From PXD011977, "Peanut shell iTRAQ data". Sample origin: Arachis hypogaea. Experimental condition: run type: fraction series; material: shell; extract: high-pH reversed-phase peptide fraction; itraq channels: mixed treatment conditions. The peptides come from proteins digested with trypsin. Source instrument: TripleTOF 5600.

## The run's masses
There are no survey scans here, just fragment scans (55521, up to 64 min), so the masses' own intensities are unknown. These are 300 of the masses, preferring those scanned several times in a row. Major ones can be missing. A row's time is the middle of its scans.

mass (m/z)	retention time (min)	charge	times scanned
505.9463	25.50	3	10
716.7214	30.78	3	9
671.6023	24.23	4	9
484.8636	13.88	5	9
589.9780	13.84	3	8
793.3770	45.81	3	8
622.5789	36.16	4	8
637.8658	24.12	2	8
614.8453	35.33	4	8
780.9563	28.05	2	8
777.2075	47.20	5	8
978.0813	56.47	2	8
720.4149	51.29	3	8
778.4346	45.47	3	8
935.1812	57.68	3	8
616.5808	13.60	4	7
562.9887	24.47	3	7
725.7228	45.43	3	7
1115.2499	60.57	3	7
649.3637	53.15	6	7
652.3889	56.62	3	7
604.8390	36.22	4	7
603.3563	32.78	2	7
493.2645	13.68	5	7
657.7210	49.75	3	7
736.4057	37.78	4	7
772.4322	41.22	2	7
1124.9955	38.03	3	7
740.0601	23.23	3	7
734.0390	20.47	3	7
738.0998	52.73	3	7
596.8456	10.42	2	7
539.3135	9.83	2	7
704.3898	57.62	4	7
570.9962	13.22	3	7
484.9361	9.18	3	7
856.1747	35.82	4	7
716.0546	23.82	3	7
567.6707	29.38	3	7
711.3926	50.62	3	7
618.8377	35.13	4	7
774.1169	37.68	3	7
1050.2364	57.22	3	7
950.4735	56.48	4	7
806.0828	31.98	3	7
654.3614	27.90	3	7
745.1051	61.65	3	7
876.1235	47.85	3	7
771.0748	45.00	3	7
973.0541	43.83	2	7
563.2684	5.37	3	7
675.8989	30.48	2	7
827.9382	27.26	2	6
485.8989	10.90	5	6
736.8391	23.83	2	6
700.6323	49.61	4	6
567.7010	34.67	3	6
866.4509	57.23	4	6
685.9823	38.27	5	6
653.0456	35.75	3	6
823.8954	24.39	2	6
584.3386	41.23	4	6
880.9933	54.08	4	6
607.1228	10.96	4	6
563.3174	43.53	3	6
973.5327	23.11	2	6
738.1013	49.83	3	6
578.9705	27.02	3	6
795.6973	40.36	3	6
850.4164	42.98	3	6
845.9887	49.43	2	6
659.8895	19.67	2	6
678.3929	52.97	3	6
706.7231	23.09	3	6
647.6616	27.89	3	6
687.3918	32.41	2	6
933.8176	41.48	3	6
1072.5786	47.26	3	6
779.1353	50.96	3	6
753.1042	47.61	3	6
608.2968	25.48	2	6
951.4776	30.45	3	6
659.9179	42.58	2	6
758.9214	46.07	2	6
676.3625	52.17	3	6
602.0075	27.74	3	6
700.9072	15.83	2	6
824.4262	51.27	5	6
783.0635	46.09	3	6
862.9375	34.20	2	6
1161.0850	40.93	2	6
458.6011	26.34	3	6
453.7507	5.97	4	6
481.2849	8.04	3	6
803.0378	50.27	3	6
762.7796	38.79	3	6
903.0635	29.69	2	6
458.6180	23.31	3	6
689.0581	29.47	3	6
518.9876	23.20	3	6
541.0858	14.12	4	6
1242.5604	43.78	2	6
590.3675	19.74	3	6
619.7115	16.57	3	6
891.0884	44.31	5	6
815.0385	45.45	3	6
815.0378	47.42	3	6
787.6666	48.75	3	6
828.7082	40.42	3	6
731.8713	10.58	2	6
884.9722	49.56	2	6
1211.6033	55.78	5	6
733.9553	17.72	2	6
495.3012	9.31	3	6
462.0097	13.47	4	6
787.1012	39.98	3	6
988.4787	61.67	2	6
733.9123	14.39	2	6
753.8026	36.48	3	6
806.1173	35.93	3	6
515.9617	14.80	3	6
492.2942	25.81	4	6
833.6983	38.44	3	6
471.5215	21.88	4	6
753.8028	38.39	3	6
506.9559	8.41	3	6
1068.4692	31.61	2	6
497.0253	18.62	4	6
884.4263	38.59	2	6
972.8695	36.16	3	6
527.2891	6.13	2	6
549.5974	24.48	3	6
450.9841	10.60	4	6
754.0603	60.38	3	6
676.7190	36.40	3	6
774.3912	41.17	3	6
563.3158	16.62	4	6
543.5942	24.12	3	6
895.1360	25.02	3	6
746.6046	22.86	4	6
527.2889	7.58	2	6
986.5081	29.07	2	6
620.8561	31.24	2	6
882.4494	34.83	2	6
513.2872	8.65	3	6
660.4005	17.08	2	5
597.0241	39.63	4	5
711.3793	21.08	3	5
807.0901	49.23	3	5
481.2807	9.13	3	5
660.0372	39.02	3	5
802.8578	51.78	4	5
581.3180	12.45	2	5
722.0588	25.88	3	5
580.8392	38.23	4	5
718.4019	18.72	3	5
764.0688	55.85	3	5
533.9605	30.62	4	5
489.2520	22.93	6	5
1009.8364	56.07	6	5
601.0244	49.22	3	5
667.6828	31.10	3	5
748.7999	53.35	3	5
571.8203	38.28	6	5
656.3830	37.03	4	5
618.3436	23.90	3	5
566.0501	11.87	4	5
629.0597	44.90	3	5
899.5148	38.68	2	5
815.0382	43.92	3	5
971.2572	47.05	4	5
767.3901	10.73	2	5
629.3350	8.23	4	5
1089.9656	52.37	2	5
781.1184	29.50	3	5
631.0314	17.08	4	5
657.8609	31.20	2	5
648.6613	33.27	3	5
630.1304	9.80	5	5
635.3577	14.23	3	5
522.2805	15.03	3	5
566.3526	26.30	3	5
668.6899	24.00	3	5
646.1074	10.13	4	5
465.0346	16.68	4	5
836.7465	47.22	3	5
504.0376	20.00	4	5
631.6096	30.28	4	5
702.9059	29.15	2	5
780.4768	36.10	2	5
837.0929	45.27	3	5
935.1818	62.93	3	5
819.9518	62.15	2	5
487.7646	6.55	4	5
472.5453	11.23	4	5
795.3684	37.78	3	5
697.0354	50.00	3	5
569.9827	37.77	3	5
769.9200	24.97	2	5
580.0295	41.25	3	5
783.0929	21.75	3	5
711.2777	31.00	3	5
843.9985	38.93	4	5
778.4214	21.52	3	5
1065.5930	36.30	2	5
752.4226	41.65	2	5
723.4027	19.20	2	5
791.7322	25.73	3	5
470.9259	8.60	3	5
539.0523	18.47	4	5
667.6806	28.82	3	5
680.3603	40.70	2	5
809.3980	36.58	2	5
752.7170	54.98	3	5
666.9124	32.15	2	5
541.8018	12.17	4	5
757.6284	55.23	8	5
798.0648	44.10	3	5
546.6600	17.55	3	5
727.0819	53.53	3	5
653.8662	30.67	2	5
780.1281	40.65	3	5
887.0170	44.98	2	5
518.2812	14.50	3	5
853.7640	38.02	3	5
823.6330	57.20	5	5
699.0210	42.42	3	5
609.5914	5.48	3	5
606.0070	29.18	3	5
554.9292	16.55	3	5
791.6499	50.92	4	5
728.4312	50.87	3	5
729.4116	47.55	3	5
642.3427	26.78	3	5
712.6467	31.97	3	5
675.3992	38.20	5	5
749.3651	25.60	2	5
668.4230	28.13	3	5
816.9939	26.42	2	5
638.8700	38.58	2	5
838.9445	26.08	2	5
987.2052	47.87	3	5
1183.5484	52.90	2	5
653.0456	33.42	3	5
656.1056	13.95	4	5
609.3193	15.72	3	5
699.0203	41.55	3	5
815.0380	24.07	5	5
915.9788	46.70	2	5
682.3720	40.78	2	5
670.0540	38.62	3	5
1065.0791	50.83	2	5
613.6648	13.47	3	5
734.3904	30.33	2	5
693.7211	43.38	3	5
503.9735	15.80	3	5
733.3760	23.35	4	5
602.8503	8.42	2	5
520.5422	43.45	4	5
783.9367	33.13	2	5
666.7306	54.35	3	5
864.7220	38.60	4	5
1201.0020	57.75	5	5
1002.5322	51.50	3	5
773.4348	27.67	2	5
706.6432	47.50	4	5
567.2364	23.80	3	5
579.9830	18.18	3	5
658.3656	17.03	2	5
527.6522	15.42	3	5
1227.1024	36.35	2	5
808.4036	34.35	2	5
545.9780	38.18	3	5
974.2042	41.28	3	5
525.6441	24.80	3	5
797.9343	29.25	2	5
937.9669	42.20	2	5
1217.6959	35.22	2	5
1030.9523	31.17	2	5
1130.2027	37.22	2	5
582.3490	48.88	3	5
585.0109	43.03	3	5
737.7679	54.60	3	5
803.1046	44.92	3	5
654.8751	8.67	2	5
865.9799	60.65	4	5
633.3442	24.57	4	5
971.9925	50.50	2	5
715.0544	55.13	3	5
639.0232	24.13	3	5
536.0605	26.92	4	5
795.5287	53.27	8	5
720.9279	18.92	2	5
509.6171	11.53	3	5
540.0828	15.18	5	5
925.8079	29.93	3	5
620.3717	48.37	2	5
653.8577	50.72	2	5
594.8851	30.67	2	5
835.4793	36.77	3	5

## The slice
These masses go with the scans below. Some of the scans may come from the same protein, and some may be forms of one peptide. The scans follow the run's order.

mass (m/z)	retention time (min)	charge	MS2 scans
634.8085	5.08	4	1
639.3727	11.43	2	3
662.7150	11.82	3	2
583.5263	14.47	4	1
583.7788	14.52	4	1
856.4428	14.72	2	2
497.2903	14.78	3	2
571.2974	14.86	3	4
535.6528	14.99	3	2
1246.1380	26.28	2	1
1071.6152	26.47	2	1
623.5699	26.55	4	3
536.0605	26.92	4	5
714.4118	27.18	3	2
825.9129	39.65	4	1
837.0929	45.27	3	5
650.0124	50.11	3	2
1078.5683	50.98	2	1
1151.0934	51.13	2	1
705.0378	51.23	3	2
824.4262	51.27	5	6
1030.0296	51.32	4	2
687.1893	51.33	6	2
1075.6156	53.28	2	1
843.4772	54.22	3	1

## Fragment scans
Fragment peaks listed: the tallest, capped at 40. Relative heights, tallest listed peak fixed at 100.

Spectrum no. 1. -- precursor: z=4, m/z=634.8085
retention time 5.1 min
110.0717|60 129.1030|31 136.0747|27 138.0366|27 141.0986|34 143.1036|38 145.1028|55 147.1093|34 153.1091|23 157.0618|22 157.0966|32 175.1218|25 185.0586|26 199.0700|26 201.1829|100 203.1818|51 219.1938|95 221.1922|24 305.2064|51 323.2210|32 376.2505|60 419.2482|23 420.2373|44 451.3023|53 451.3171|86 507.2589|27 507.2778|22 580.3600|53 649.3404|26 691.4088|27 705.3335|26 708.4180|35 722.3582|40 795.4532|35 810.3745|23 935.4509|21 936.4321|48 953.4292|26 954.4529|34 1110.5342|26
Assignments: 420.2373 -> b1; 451.3171 -> y1; 507.2778 -> b2; 580.3600 -> y2; 705.3335 -> b4-H2O; 708.4180 -> y3; 795.4532 -> y4; 810.3745 -> b5; 936.4321 -> b7-H2O; 1110.5342 -> b9
Candidate: [iTRAQ8plex]-N[Deamidated]SESSGSVGVDTN[Deamidated]NSSQEK[iTRAQ8plex] (prob. 50%); else [iTRAQ8plex]-N[Deamidated]SESSGSVGVDTNN[Deamidated]SSQEK[iTRAQ8plex] (prob. 40%)
The fragments leave the site open.

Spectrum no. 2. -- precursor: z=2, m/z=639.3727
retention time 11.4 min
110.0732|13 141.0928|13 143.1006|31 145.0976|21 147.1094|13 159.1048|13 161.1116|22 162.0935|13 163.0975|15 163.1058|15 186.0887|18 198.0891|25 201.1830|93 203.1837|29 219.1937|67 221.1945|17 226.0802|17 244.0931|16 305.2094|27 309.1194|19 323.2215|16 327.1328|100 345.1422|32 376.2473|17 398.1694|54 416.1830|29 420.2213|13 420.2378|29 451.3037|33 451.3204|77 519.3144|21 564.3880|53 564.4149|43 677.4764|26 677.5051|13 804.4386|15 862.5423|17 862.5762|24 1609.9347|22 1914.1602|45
Assignments: 226.0802 -> b2-H2O; 244.0931 -> b2; 327.1328 -> b3-H2O; 345.1422 -> b3; 398.1694 -> b4-H2O; 416.1830 -> b4; 451.3204 -> y1; 677.4764 -> y3; 862.5762 -> y5
Candidate: [Acetyl]-SNTAGQIIK[iTRAQ8plex] (prob. 99%)

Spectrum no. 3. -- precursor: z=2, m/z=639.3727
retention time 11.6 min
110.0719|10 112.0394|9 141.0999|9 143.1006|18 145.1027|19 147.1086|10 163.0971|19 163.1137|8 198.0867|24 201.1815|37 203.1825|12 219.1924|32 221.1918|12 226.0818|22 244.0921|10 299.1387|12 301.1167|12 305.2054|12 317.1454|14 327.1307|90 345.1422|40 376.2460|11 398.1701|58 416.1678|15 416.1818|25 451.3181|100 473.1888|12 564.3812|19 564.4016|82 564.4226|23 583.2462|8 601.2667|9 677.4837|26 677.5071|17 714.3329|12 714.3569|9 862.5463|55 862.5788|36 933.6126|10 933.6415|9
The same precursor as scan 2 and at about the same time. The peaks in common include scan 2's b2, b3, b4, y1, y3 and y5.
Assignments: 226.0818 -> b2-H2O; 244.0921 -> b2; 317.1454 -> a3; 327.1307 -> b3-H2O; 345.1422 -> b3; 398.1701 -> b4-H2O; 416.1818 -> b4; 451.3181 -> y1; 564.4016 -> y2; 583.2462 -> b6-H2O; 601.2667 -> b6; 677.4837 -> y3; 714.3329 -> b7; 862.5788 -> y5; 933.6126 -> y6
Candidate: [Acetyl]-SNTAGQIIK[iTRAQ8plex] (prob. 99%)

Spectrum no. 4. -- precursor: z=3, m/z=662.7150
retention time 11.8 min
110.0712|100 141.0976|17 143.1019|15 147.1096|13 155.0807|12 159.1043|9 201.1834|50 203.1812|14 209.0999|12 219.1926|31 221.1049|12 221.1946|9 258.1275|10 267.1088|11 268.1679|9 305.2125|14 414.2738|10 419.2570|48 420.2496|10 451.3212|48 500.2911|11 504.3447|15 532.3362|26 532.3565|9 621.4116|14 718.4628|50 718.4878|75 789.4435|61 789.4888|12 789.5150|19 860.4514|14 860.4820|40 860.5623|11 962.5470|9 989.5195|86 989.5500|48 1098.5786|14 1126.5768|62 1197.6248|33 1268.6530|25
Assignments: 110.0712 -> imm. H; 155.0807 -> int. PG; 267.1088 -> int. EH; 268.1679 -> int. PGI; 305.2125 -> tag ion; 419.2570 -> b1; 451.3212 -> y1; 504.3447 -> a2; 532.3362 -> b2; 621.4116 -> y3; 718.4878 -> y4; 789.4435 -> b4; 789.5150 -> y5; 860.4820 -> b5; 860.5623 -> y6; 989.5195 -> b6; 1126.5768 -> b7; 1197.6248 -> b8; 1268.6530 -> b9
Candidate: [iTRAQ8plex]-NLEQAEHAAPGIK[iTRAQ8plex] (prob. 99%)

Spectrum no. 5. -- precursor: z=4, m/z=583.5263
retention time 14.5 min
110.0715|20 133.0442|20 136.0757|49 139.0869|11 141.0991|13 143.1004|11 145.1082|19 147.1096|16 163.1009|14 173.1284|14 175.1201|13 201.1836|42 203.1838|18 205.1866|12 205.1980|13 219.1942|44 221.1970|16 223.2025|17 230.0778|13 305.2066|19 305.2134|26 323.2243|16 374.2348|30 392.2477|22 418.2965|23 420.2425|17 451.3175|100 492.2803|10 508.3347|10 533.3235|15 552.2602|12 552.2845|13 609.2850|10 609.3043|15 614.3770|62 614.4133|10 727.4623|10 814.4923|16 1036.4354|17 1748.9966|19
Assignments: 133.0442 -> imm. C(cam); 136.0757 -> imm. Y; 230.0778 -> int. DGG; 305.2134 -> tag ion; 392.2477 -> b1; 451.3175 -> y1; 552.2845 -> b2; 609.3043 -> b3; 614.3770 -> y2; 727.4623 -> y3; 814.4923 -> y4; 1036.4354 -> b8-H2O
Candidate: [iTRAQ8plex]-SC[Carbamidomethyl]GTDGGDAC[Carbamidomethyl]MTSLYK[iTRAQ8plex] (prob. 90%)

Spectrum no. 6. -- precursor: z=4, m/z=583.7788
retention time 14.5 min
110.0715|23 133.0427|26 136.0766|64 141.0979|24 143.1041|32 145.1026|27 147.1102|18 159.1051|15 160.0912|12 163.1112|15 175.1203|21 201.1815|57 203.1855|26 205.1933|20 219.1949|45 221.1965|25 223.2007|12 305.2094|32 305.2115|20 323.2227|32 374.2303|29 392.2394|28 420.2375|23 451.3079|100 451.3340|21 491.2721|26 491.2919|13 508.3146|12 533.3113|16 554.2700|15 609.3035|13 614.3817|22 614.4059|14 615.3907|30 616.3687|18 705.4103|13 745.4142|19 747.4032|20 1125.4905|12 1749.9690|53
Assignments: 133.0427 -> imm. C(cam); 136.0766 -> imm. Y; 305.2115 -> tag ion; 392.2394 -> b1; 609.3035 -> b3; 614.3817 -> y2; 615.3907 -> y2 isotope; 1125.4905 -> b9
Candidate: [iTRAQ8plex]-SC[Carbamidomethyl]GTDGGDAC[Carbamidomethyl]MTSLYK[iTRAQ8plex] picked at isotope +1 (prob. 45%)

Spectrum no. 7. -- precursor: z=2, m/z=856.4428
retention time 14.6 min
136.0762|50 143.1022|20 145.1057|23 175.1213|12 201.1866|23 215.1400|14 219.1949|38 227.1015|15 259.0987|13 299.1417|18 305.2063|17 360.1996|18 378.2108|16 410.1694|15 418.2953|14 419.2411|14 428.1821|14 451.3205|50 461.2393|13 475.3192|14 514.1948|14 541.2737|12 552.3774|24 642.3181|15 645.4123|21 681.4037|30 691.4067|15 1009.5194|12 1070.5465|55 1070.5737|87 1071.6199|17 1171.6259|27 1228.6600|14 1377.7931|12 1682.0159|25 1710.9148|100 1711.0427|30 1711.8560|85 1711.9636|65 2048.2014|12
Assignments: 136.0762 -> imm. Y; 215.1400 -> b2; 428.1821 -> int. TYY; 451.3205 -> y1; 541.2737 -> b4; 642.3181 -> b5; 1070.5737 -> y6; 1171.6259 -> y7
Candidate: LTYYTPEYETK[iTRAQ8plex] (prob. 99%)

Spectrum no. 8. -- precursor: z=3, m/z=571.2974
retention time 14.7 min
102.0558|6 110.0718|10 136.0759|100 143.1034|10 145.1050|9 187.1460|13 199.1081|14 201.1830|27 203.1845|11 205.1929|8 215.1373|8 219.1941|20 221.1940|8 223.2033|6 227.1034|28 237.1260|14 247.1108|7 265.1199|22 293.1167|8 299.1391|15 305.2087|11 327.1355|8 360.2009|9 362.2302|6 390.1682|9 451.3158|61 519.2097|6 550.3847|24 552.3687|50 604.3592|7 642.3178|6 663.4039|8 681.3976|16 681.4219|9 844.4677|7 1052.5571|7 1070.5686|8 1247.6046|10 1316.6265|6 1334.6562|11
The same neutral mass as scan 7, at another charge and at about the same time. The peaks in common include that scan's b2, b5, y1 and y6.
Assignments: 102.0558 -> imm. E; 136.0759 -> imm. Y; 187.1460 -> a2; 199.1081 -> int. TP; 215.1373 -> b2; 227.1034 -> int. PE; 305.2087 -> tag ion; 451.3158 -> y1; 519.2097 -> int. PEYE; 552.3687 -> y2; 642.3178 -> b5; 663.4039 -> y3-H2O; 681.3976 -> y3; 844.4677 -> y4; 1052.5571 -> y6-H2O; 1070.5686 -> y6; 1334.6562 -> y8
Candidate: LTYYTPEYETK[iTRAQ8plex] (prob. 99%)

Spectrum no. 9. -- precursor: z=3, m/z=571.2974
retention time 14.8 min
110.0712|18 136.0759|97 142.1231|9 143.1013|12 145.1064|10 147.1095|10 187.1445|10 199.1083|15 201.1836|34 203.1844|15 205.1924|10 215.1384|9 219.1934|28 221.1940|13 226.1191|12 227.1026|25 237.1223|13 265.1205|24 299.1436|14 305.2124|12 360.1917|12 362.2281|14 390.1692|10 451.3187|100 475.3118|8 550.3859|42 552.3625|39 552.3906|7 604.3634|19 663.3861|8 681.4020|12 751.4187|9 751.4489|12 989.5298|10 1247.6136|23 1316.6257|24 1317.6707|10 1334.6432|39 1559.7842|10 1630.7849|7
Same precursor as scan 8 and at about the same time. The peaks in common include that scan's b2, y1, y2 and y3.
Assignments: 136.0759 -> imm. Y; 187.1445 -> a2; 215.1384 -> b2; 305.2124 -> tag ion; 360.1917 -> b3-H2O; 390.1692 -> int. PEY; 451.3187 -> y1; 552.3625 -> y2; 663.3861 -> y3-H2O; 681.4020 -> y3; 1317.6707 -> y8-NH3
Candidate: LTYYTPEYETK[iTRAQ8plex] (prob. 80%)

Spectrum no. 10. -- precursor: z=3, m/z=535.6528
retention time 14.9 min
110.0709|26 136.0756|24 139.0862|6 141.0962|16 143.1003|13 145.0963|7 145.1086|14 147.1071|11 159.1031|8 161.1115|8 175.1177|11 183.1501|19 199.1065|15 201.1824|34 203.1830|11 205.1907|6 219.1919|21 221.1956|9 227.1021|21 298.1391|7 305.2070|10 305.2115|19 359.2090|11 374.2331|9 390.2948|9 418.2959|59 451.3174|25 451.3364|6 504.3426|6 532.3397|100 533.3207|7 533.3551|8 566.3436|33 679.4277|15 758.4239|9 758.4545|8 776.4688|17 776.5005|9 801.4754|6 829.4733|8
Assignments: 199.1065 -> int. PE-CO; 227.1021 -> int. PE; 298.1391 -> int. PEA; 305.2115 -> tag ion; 418.2959 -> b1; 451.3174 -> y1; 504.3426 -> a2; 532.3397 -> b2; 566.3436 -> y2; 679.4277 -> y3; 801.4754 -> a5; 829.4733 -> b5
Candidate: [iTRAQ8plex]-INPEAPLDK[iTRAQ8plex] (prob. 65%); else [iTRAQ8plex]-LNPEAPLDK[iTRAQ8plex] (prob. 35%)
The I/L forms fit the peaks equally well.

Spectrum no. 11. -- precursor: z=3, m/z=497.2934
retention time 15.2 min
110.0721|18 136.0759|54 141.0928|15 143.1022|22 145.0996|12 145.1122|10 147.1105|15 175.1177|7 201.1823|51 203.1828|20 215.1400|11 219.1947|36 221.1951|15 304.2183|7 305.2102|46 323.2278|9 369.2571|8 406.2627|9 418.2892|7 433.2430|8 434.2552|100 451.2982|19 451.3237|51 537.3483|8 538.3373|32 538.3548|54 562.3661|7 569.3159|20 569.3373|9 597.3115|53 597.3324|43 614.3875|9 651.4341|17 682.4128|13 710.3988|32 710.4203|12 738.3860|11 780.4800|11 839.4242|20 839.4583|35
Assignments: 136.0759 -> imm. Y; 406.2627 -> a1; 434.2552 -> b1; 451.3237 -> y1; 538.3548 -> y2; 569.3159 -> a2; 597.3115 -> b2; 651.4341 -> y3; 682.4128 -> a3; 710.3988 -> b3; 780.4800 -> y4; 839.4583 -> b4
Candidate: [iTRAQ8plex]-EYIEISK[iTRAQ8plex] (prob. 90%)

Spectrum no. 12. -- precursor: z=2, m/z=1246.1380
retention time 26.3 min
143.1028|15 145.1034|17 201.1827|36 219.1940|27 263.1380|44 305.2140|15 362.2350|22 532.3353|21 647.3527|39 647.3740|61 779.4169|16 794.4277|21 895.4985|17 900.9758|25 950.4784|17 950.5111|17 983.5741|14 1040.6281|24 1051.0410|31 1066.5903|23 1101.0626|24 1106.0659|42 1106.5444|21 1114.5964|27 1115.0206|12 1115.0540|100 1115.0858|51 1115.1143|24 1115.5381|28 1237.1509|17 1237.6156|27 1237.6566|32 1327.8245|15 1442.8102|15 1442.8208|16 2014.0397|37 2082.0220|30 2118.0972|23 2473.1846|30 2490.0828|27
Assignments: 263.1380 -> y2; 305.2140 -> tag ion; 362.2350 -> b1; 532.3353 -> b3; 647.3740 -> b4; 779.4169 -> b9^2+; 794.4277 -> b5; 895.4985 -> b6; 900.9758 -> b11^2+; 950.5111 -> b12^2+; 1051.0410 -> b14^2+; 1106.0659 -> b15-H2O^2+; 1106.5444 -> b15-NH3^2+; 1115.0540 -> b15^2+; 1237.1509 -> precursor-H2O^2+; 1237.6156 -> precursor-NH3^2+; 1237.6566 -> precursor-H2O^2+ isotope; 1442.8102 -> b8; 2014.0397 -> b13
Candidate: [iTRAQ8plex]-GGLDFTK[iTRAQ8plex]DDENVNSQPF (prob. 99%)

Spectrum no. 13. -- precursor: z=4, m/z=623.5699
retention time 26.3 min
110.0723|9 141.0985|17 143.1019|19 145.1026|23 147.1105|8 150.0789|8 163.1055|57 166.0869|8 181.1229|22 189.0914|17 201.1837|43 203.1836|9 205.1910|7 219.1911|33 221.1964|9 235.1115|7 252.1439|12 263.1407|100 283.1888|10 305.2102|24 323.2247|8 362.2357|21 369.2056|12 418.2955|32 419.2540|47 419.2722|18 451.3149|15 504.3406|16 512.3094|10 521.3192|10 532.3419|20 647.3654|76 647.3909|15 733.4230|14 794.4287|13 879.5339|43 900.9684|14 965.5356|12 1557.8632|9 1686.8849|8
Same neutral mass as scan 12, at another charge and at about the same time. Shared peaks include that scan's b1, b3, b4, b11^2+ and y2.
Assignments: 166.0869 -> y1; 263.1407 -> y2; 362.2357 -> b1; 419.2540 -> b2; 504.3406 -> a3; 532.3419 -> b3; 647.3654 -> b4; 900.9684 -> b11^2+; 1686.8849 -> b10
Candidate: [iTRAQ8plex]-GGLDFTK[iTRAQ8plex]DDENVNSQPF (prob. 99%)

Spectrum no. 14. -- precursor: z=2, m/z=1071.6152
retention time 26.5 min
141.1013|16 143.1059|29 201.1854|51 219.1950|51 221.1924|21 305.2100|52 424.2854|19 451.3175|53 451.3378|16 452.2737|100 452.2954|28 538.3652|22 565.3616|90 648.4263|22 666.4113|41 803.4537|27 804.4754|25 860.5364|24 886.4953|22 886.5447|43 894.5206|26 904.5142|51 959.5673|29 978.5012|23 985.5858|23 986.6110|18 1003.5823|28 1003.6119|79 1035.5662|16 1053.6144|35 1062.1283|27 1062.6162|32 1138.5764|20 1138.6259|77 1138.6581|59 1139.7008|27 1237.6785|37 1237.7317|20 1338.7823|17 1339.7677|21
Assignments: 305.2100 -> tag ion; 424.2854 -> a1; 451.3175 -> y1; 452.2737 -> b1; 565.3616 -> b2; 666.4113 -> b3; 886.4953 -> b5-H2O; 894.5206 -> y5; 904.5142 -> b5; 985.5858 -> b6-H2O; 1003.5823 -> b6; 1062.1283 -> precursor-H2O^2+; 1062.6162 -> precursor-NH3^2+; 1138.6259 -> y7; 1237.7317 -> y8; 1338.7823 -> y9
Candidate: [iTRAQ8plex]-FITHTVPFSEINK[iTRAQ8plex] picked at isotope +1 (prob. 98%)

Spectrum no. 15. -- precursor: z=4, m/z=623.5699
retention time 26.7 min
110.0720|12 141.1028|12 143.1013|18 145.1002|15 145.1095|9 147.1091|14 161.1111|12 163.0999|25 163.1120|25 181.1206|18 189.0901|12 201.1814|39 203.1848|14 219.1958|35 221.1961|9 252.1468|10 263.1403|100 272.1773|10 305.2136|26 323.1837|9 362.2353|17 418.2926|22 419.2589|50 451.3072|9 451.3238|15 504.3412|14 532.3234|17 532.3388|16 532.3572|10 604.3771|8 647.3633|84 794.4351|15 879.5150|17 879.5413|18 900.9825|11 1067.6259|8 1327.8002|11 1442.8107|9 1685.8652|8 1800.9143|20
Same precursor as scan 13 and at about the same time. Shared peaks include scan 13's b1, b2, b3, b4, b11^2+ and y2.
Assignments: 263.1403 -> y2; 305.2136 -> tag ion; 362.2353 -> b1; 419.2589 -> b2; 504.3412 -> a3; 532.3388 -> b3; 647.3633 -> b4; 794.4351 -> b5; 900.9825 -> b11^2+; 1327.8002 -> b7; 1442.8107 -> b8; 1800.9143 -> b11
Candidate: [iTRAQ8plex]-GGLDFTK[iTRAQ8plex]DDENVNSQPF (prob. 99%)

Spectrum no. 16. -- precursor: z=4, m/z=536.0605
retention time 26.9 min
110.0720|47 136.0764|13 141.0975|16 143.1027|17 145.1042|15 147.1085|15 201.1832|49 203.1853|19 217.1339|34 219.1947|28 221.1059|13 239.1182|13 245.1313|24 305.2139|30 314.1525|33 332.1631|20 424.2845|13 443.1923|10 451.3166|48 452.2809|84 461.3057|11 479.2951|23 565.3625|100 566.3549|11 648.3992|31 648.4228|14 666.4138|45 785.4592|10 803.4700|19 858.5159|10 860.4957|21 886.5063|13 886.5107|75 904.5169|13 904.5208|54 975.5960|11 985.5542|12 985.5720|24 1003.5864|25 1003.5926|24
Assignments: 110.0720 -> imm. H; 305.2139 -> tag ion; 424.2845 -> a1; 451.3166 -> y1; 452.2809 -> b1; 565.3625 -> b2; 648.3992 -> b3-H2O; 666.4138 -> b3; 785.4592 -> b4-H2O; 803.4700 -> b4; 886.5107 -> b5-H2O; 904.5208 -> b5; 975.5960 -> a6; 985.5720 -> b6-H2O; 1003.5864 -> b6
Candidate: [iTRAQ8plex]-FITHTVPFSEINK[iTRAQ8plex] (prob. 60%); else [iTRAQ8plex]-FITHTVSFPEINK[iTRAQ8plex] (prob. 20%); else [iTRAQ8plex]-FITHSIPFSEINK[iTRAQ8plex] (prob. 15%)
The evidence is split between these peptides.

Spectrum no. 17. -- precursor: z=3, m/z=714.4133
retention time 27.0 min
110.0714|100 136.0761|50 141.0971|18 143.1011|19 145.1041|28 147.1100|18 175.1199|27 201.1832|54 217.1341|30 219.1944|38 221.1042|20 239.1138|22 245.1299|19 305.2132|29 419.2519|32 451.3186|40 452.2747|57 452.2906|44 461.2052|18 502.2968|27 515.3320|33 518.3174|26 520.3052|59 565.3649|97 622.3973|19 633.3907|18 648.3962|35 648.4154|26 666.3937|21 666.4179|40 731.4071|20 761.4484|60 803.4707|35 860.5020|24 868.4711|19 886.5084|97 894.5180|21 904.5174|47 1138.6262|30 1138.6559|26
Assignments: 110.0714 -> imm. H; 217.1341 -> int. PF-CO; 221.1042 -> int. TH-H2O; 239.1138 -> int. TH; 245.1299 -> int. PF; 305.2132 -> tag ion; 451.3186 -> y1; 461.2052 -> int. PFSE; 502.2968 -> b6^2+; 565.3649 -> b2; 648.3962 -> b3-H2O; 666.4179 -> b3; 803.4707 -> b4; 886.5084 -> b5-H2O; 894.5180 -> y5; 904.5174 -> b5
Candidate: [iTRAQ8plex]-FITHTVPFSEINK[iTRAQ8plex] (prob. 95%)

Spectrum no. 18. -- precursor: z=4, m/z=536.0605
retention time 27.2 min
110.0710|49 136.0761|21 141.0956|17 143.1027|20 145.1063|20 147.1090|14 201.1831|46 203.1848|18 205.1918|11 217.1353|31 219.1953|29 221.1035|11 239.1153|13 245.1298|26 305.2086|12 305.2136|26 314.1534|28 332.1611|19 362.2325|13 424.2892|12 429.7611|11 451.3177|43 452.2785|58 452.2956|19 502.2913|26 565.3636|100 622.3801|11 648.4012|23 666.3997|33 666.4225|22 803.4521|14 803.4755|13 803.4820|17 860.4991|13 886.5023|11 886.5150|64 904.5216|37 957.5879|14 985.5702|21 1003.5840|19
The same neutral mass as scan 17, in a different charge state and at about the same time. The peaks in common include that scan's b2, b3, b4, b5, b6^2+ and y1.
Assignments: 110.0710 -> imm. H; 217.1353 -> int. PF-CO; 221.1035 -> int. TH-H2O; 239.1153 -> int. TH; 245.1298 -> int. PF; 305.2136 -> tag ion; 332.1611 -> int. PFS; 424.2892 -> a1; 451.3177 -> y1; 452.2785 -> b1; 502.2913 -> b6^2+; 565.3636 -> b2; 648.4012 -> b3-H2O; 666.4225 -> b3; 803.4755 -> b4; 886.5150 -> b5-H2O; 904.5216 -> b5; 985.5702 -> b6-H2O; 1003.5840 -> b6
Candidate: [iTRAQ8plex]-FITHTVPFSEINK[iTRAQ8plex] (prob. 70%); else [iTRAQ8plex]-FITHSIPFSEINK[iTRAQ8plex] (prob. 15%); else [iTRAQ8plex]-FITHTVSFPEINK[iTRAQ8plex] (prob. 15%)
The evidence is split between these peptides.

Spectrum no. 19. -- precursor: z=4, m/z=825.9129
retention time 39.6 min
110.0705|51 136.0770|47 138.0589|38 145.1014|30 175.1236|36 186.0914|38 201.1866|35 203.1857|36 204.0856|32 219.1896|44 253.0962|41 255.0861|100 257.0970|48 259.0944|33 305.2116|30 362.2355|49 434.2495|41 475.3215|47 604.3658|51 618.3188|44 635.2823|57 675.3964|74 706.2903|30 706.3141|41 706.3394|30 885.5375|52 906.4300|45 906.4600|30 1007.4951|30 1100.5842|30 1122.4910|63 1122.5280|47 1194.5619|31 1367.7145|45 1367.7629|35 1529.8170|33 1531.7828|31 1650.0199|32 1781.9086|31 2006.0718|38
Assignments: 110.0705 -> imm. H; 136.0770 -> imm. Y; 305.2116 -> tag ion; 434.2495 -> b1; 604.3658 -> b3; 635.2823 -> y4; 675.3964 -> b4; 706.3141 -> y5; 885.5375 -> b6; 906.4300 -> y7; 1122.4910 -> y9; 1367.7145 -> b10; 2006.0718 -> b16
Candidate: [iTRAQ8plex]-ELGAPIVMHDYLTGGFTAN[Deamidated]TSLAHYC[Carbamidomethyl]R picked at isotope +1 (prob. 60%); else [iTRAQ8plex]-ELGAPIVMHDYLTGGFTANTSLAHYC[Carbamidomethyl]R picked at isotope +2 (prob. 30%)
The extra dalton could be deamidation or an isotope peak.

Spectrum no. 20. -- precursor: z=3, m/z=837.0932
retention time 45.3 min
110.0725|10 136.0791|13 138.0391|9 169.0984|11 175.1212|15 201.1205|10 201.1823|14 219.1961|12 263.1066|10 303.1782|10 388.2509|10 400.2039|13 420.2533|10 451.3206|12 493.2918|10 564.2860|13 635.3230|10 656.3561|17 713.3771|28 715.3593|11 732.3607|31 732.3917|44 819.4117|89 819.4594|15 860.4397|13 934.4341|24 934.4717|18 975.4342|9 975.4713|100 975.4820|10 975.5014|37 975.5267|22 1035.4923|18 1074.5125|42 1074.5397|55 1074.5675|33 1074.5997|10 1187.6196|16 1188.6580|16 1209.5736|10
Assignments: 169.0984 -> int. PA; 175.1212 -> y1; 303.1782 -> y3; 493.2918 -> b2; 564.2860 -> y5; 635.3230 -> y6; 656.3561 -> b3; 713.3771 -> b4; 715.3593 -> y7-NH3; 732.3917 -> y7; 819.4117 -> y8; 860.4397 -> b5; 934.4341 -> y9; 975.4713 -> b6; 1035.4923 -> y10; 1074.5397 -> b7; 1187.6196 -> b8; 1209.5736 -> y12
Candidate: [iTRAQ8plex]-TSYGFDVLLSSTN[Deamidated]SPAFNAGR (prob. 99%)

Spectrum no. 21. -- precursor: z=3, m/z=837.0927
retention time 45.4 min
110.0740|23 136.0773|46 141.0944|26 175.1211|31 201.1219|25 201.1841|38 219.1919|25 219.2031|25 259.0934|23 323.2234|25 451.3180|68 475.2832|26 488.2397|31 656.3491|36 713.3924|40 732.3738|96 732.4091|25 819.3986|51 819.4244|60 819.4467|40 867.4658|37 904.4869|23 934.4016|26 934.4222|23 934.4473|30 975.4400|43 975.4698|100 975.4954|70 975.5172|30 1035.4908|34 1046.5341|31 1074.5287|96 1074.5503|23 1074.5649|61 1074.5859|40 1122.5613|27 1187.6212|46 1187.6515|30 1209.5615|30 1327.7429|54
Same precursor as scan 20 and at about the same time. Recurring here: that scan's b6, b7, b8, y1, y8, y9, y10 and y12.
Assignments: 136.0773 -> imm. Y; 175.1211 -> y1; 475.2832 -> b2-H2O; 656.3491 -> b3; 732.3738 -> y7; 819.3986 -> y8; 934.4473 -> y9; 975.4698 -> b6; 1035.4908 -> y10; 1074.5503 -> b7; 1187.6212 -> b8; 1209.5615 -> y12
Candidate: [iTRAQ8plex]-TSYGFDVLLSSTN[Deamidated]SPAFNAGR (prob. 98%)

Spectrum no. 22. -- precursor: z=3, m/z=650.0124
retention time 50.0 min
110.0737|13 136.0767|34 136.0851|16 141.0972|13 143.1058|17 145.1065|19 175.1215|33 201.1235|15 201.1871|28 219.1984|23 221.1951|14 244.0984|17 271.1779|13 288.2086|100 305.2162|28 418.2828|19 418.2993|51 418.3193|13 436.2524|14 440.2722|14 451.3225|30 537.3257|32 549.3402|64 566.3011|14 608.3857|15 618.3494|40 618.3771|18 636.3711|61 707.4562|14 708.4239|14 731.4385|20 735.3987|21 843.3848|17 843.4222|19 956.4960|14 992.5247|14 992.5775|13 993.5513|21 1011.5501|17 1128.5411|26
Assignments: 136.0767 -> imm. Y; 175.1215 -> y1; 201.1235 -> int. SI; 271.1779 -> y2-NH3; 288.2086 -> y2; 305.2162 -> tag ion; 418.2993 -> b1; 549.3402 -> b2; 566.3011 -> y4; 608.3857 -> a3; 618.3494 -> b3-H2O; 636.3711 -> b3; 731.4385 -> b4-H2O; 843.3848 -> y6; 956.4960 -> y7; 992.5247 -> b7; 1128.5411 -> y9
Candidate: [iTRAQ8plex]-IMSIAGDINYYDIR (prob. 99%)

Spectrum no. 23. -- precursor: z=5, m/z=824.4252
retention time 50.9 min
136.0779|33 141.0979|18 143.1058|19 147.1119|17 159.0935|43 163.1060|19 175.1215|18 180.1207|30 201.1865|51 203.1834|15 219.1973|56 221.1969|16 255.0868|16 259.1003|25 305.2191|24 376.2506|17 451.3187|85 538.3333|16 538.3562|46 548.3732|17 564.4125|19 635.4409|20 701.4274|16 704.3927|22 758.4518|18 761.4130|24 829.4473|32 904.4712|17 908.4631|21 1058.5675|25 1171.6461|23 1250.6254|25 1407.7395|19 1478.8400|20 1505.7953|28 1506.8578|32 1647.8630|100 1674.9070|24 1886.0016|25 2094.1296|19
Assignments: 136.0779 -> imm. Y; 159.0935 -> imm. W; 451.3187 -> y1; 538.3562 -> y2; 701.4274 -> y3; 704.3927 -> b10^2+; 1058.5675 -> y6; 1171.6461 -> y7; 1407.7395 -> b10; 1674.9070 -> b13; 1886.0016 -> y13
Candidate: [iTRAQ8plex]-IHDLIGTHTDVPAPDMGTGPQTMAWILDEYSK[iTRAQ8plex] (prob. 90%)

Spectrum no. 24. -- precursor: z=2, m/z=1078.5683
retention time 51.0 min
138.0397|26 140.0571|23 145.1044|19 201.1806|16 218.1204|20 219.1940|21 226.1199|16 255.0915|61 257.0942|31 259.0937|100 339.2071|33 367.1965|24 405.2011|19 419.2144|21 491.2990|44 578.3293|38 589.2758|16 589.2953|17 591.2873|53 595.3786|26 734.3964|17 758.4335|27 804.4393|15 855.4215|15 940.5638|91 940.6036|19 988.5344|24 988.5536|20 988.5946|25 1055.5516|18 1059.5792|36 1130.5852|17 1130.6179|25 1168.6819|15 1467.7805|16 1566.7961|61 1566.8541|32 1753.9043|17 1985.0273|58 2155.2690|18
Assignments: 491.2990 -> b1; 578.3293 -> b2; 988.5344 -> b6; 1059.5792 -> b7; 1130.6179 -> b8
Candidate: [iTRAQ8plex]-WSPELAAAC[Carbamidomethyl]EVWK[iTRAQ8plex] picked at isotope +1 (prob. 45%)

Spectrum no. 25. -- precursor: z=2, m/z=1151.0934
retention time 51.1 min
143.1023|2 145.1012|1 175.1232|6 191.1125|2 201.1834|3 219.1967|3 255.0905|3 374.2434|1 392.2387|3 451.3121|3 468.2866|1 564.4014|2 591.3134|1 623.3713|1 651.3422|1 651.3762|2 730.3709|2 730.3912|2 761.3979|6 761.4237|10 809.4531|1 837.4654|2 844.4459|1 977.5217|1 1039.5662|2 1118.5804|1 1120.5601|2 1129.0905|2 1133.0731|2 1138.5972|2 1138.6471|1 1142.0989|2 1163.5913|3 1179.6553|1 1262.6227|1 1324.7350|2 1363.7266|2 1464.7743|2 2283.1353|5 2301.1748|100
Assignments: 392.2387 -> b1; 591.3134 -> y5; 761.4237 -> y7; 1138.5972 -> b8; 1142.0989 -> precursor-H2O^2+; 1163.5913 -> y10; 1262.6227 -> y11; 2301.1748 -> precursor
Candidate: [iTRAQ8plex]-STGTWTTVWTDGLTSLDR (prob. 75%)

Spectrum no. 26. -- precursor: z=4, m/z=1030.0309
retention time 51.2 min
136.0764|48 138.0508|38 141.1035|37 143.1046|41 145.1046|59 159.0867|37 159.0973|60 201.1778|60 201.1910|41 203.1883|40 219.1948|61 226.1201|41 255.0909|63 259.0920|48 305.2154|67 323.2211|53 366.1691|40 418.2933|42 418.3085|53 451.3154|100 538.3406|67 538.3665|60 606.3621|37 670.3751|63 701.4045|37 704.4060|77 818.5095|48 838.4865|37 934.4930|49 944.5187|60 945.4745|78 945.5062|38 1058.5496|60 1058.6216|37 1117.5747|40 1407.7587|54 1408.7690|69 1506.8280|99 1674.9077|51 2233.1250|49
Assignments: 136.0764 -> imm. Y; 418.2933 -> b1; 451.3154 -> y1; 538.3406 -> y2; 670.3751 -> b3; 701.4045 -> y3; 945.4745 -> y5; 1058.5496 -> y6; 1407.7587 -> b10; 1408.7690 -> b10 isotope; 1506.8280 -> b11; 1674.9077 -> b13; 2233.1250 -> b19
Candidate: [iTRAQ8plex]-IHDLIGTHTDVPAPDMGTGPQ[Ammonia-loss]TM[Oxidation]AWILDEYSK[iTRAQ8plex] (prob. 15%); else [iTRAQ8plex]-IHDLIGTHTDVPAPDM[Oxidation]GTGPQ[Ammonia-loss]TMAWILDEYSK[iTRAQ8plex] (prob. 15%)
The fragments leave the site open.

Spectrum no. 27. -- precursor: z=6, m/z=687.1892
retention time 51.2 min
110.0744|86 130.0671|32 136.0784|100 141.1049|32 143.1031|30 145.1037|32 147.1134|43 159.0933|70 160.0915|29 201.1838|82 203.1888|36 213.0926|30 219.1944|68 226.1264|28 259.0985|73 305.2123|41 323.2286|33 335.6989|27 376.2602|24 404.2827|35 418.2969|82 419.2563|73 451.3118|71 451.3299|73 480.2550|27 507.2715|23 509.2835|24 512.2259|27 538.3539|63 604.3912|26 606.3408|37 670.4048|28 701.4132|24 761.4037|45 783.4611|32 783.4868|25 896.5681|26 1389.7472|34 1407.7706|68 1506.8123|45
Same neutral mass as scan 23, at another charge and at about the same time. Recurring here: that scan's b10, y1, y2 and y3.
Assignments: 136.0784 -> imm. Y; 159.0933 -> imm. W; 305.2123 -> tag ion; 335.6989 -> b3^2+; 418.2969 -> b1; 451.3118 -> y1; 538.3539 -> y2; 701.4132 -> y3; 783.4611 -> b4; 896.5681 -> b5; 1389.7472 -> b10-H2O; 1407.7706 -> b10; 1506.8123 -> b11
Candidate: [iTRAQ8plex]-IHDLIGTHTDVPAPDMGTGPQTMAWILDEYSK[iTRAQ8plex] (prob. 90%)

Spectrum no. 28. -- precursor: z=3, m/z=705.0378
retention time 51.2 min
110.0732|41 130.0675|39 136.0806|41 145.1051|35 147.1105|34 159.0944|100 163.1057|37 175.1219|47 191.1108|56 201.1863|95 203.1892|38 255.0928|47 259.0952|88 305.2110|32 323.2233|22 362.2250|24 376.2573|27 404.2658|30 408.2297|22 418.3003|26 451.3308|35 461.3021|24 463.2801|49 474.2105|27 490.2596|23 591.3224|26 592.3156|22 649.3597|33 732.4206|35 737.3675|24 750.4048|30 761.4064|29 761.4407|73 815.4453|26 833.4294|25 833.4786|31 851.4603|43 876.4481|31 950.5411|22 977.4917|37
Assignments: 159.0944 -> imm. W; 175.1219 -> y1; 305.2110 -> tag ion; 463.2801 -> b2; 490.2596 -> y4; 649.3597 -> b3; 750.4048 -> b4; 761.4064 -> y7; 833.4294 -> b5-H2O; 851.4603 -> b5; 876.4481 -> y8; 950.5411 -> b6; 977.4917 -> y9
Candidate: [iTRAQ8plex]-GTWTTVWTDGLTSLDR (prob. 99%)

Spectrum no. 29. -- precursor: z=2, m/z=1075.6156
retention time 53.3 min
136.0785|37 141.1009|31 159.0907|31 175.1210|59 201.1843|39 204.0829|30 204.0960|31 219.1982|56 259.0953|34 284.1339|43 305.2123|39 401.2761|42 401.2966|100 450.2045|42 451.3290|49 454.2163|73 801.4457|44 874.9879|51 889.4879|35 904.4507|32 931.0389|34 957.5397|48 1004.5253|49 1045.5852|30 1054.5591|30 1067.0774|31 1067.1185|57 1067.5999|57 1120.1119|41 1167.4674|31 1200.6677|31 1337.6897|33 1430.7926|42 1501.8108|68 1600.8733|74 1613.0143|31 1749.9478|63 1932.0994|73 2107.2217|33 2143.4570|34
Assignments: 175.1210 -> y1; 305.2123 -> tag ion; 889.4879 -> b5; 1004.5253 -> b6; 1067.0774 -> precursor-NH3^2+; 1200.6677 -> b8-H2O; 1749.9478 -> b13
Candidate: [iTRAQ8plex]-LEGERDITLGFVDLLR (prob. 90%)

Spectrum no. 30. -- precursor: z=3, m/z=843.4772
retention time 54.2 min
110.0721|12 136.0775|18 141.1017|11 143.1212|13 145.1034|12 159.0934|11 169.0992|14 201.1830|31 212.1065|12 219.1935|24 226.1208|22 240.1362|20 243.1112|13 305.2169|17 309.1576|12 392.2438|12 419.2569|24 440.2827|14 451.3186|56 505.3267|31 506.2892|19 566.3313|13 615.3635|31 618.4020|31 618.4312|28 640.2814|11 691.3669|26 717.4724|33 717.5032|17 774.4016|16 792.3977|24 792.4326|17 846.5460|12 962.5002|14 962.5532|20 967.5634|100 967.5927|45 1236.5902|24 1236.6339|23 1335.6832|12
Assignments: 392.2438 -> b1; 505.3267 -> b2; 615.3635 -> y6; 618.4020 -> b3; 717.4724 -> b4; 967.5634 -> y10; 1236.5902 -> b8; 1335.6832 -> b9
Candidate: [iTRAQ8plex]-SILVEDC[Carbamidomethyl]DVLLPAALGGVINR (prob. 80%); else [iTRAQ8plex]-SILVEDC[Carbamidomethyl]DVLIPAALGGVINR (prob. 5%)
The I/L forms fit the peaks equally well.

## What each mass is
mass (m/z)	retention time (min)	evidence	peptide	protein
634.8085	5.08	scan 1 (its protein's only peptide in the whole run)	[iTRAQ8plex]-N[Deamidated]SESSGSVGVDTN[Deamidated]NSSQEK[iTRAQ8plex] (site uncertain)	Phosphoribosylamine--glycine ligase (A0A445E7J0) (rests on one peptide)
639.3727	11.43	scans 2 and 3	[Acetyl]-SNTAGQIIK[iTRAQ8plex]	Alcohol dehydrogenase 1 (A0A445CAE3)
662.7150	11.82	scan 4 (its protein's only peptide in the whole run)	[iTRAQ8plex]-NLEQAEHAAPGIK[iTRAQ8plex]	Phosphoribosylamine--glycine ligase (A0A445E7J0) (rests on one peptide)
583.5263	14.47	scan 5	[iTRAQ8plex]-SC[Carbamidomethyl]GTDGGDAC[Carbamidomethyl]MTSLYK[iTRAQ8plex]	Carboxypeptidase (A0A444Y7W6)
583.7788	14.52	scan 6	[iTRAQ8plex]-SC[Carbamidomethyl]GTDGGDAC[Carbamidomethyl]MTSLYK[iTRAQ8plex] picked at isotope +1 (only a guess)	Carboxypeptidase (A0A444Y7W6), if the peptide is right
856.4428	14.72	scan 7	LTYYTPEYETK[iTRAQ8plex]	Ribulose bisphosphate carboxylase large chain (A0A445BK17)
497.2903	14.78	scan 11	[iTRAQ8plex]-EYIEISK[iTRAQ8plex]	a variant or close relative of phosphoenolpyruvate carboxylase (A0A445CI83)
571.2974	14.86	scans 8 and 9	LTYYTPEYETK[iTRAQ8plex]	Ribulose bisphosphate carboxylase large chain (A0A445BK17)
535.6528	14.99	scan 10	[iTRAQ8plex]-INPEAPLDK[iTRAQ8plex] (I or L uncertain)	Alcohol dehydrogenase 1 (A0A445CAE3)
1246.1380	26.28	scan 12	[iTRAQ8plex]-GGLDFTK[iTRAQ8plex]DDENVNSQPF	Ribulose bisphosphate carboxylase large chain (A0A445BK17)
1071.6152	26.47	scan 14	[iTRAQ8plex]-FITHTVPFSEINK[iTRAQ8plex] picked at isotope +1	Alcohol dehydrogenase 1 (A0A445CAE3)
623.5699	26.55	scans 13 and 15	[iTRAQ8plex]-GGLDFTK[iTRAQ8plex]DDENVNSQPF	Ribulose bisphosphate carboxylase large chain (A0A445BK17)
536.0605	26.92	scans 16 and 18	[iTRAQ8plex]-FITHTVPFSEINK[iTRAQ8plex] (uncertain)	Alcohol dehydrogenase 1 (A0A445CAE3), if the peptide is right
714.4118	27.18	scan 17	[iTRAQ8plex]-FITHTVPFSEINK[iTRAQ8plex]	Alcohol dehydrogenase 1 (A0A445CAE3)
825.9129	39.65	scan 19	[iTRAQ8plex]-ELGAPIVMHDYLTGGFTAN[Deamidated]TSLAHYC[Carbamidomethyl]R picked at isotope +1 (uncertain)	Ribulose bisphosphate carboxylase large chain (A0A445BK17)
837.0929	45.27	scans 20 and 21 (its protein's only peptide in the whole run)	[iTRAQ8plex]-TSYGFDVLLSSTN[Deamidated]SPAFNAGR	Photosystem I P700 chlorophyll a apoprotein A1 (A0A445EUW8) (rests on one peptide)
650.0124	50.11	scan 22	[iTRAQ8plex]-IMSIAGDINYYDIR	Carboxypeptidase (A0A444Y7W6)
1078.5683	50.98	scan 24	[iTRAQ8plex]-WSPELAAAC[Carbamidomethyl]EVWK[iTRAQ8plex] picked at isotope +1 (only a guess)	Ribulose bisphosphate carboxylase large chain (A0A445BK17), if the peptide is right
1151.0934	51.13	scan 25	[iTRAQ8plex]-STGTWTTVWTDGLTSLDR (uncertain)	Ribulose bisphosphate carboxylase large chain (A0A445BK17), if the peptide is right
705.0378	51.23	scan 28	[iTRAQ8plex]-GTWTTVWTDGLTSLDR	Ribulose bisphosphate carboxylase large chain (A0A445BK17)
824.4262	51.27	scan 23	[iTRAQ8plex]-IHDLIGTHTDVPAPDMGTGPQTMAWILDEYSK[iTRAQ8plex]	GDH1
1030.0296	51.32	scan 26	[iTRAQ8plex]-IHDLIGTHTDVPAPDMGTGPQ[Ammonia-loss]TM[Oxidation]AWILDEYSK[iTRAQ8plex] (only a guess)	GDH1, if the peptide is right
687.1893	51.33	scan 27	[iTRAQ8plex]-IHDLIGTHTDVPAPDMGTGPQTMAWILDEYSK[iTRAQ8plex]	GDH1
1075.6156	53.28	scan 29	[iTRAQ8plex]-LEGERDITLGFVDLLR	Ribulose bisphosphate carboxylase large chain (A0A445BK17)
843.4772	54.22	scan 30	[iTRAQ8plex]-SILVEDC[Carbamidomethyl]DVLLPAALGGVINR (I or L uncertain)	GDH1

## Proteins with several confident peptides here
- Scans 1 and 4: 2 peptides of Phosphoribosylamine--glycine ligase (Ahy_A02g005670, A0A445E7J0). These scans cover residues 73-91 and 446-458 of its 528 residues.
- Scans 2, 3, 10, 14 and 17: 3 peptides of Alcohol dehydrogenase 1 (Ahy_A07g033904, A0A445CAE3). These scans cover residues 2-10, 164-172 and 355-367 of its 386 residues. Scans 16 and 18 may belong here too.
- Scans 5 and 22: 2 peptides of Carboxypeptidase (Ahy_B08g094020, A0A444Y7W6). These scans cover residues 316-331 and 339-352 of its 518 residues. Scan 6 may belong here too.
- Scans 7, 8, 12, 13, 15, 19, 28 and 29: 5 peptides of Ribulose bisphosphate carboxylase large chain (Ahy_A09g044407, A0A445BK17). These scans cover residues 29-39, 71-86, 159-175, 223-249 and 299-314 of its 495 residues. Scans 9, 24 and 25 may belong here too.
- Scans 23, 27 and 30: 2 peptides of Glutamate dehydrogenase (GDH1, A0A142F3D2). These scans cover residues 128-159 and 276-296 of its 411 residues. Scan 26 may belong here too.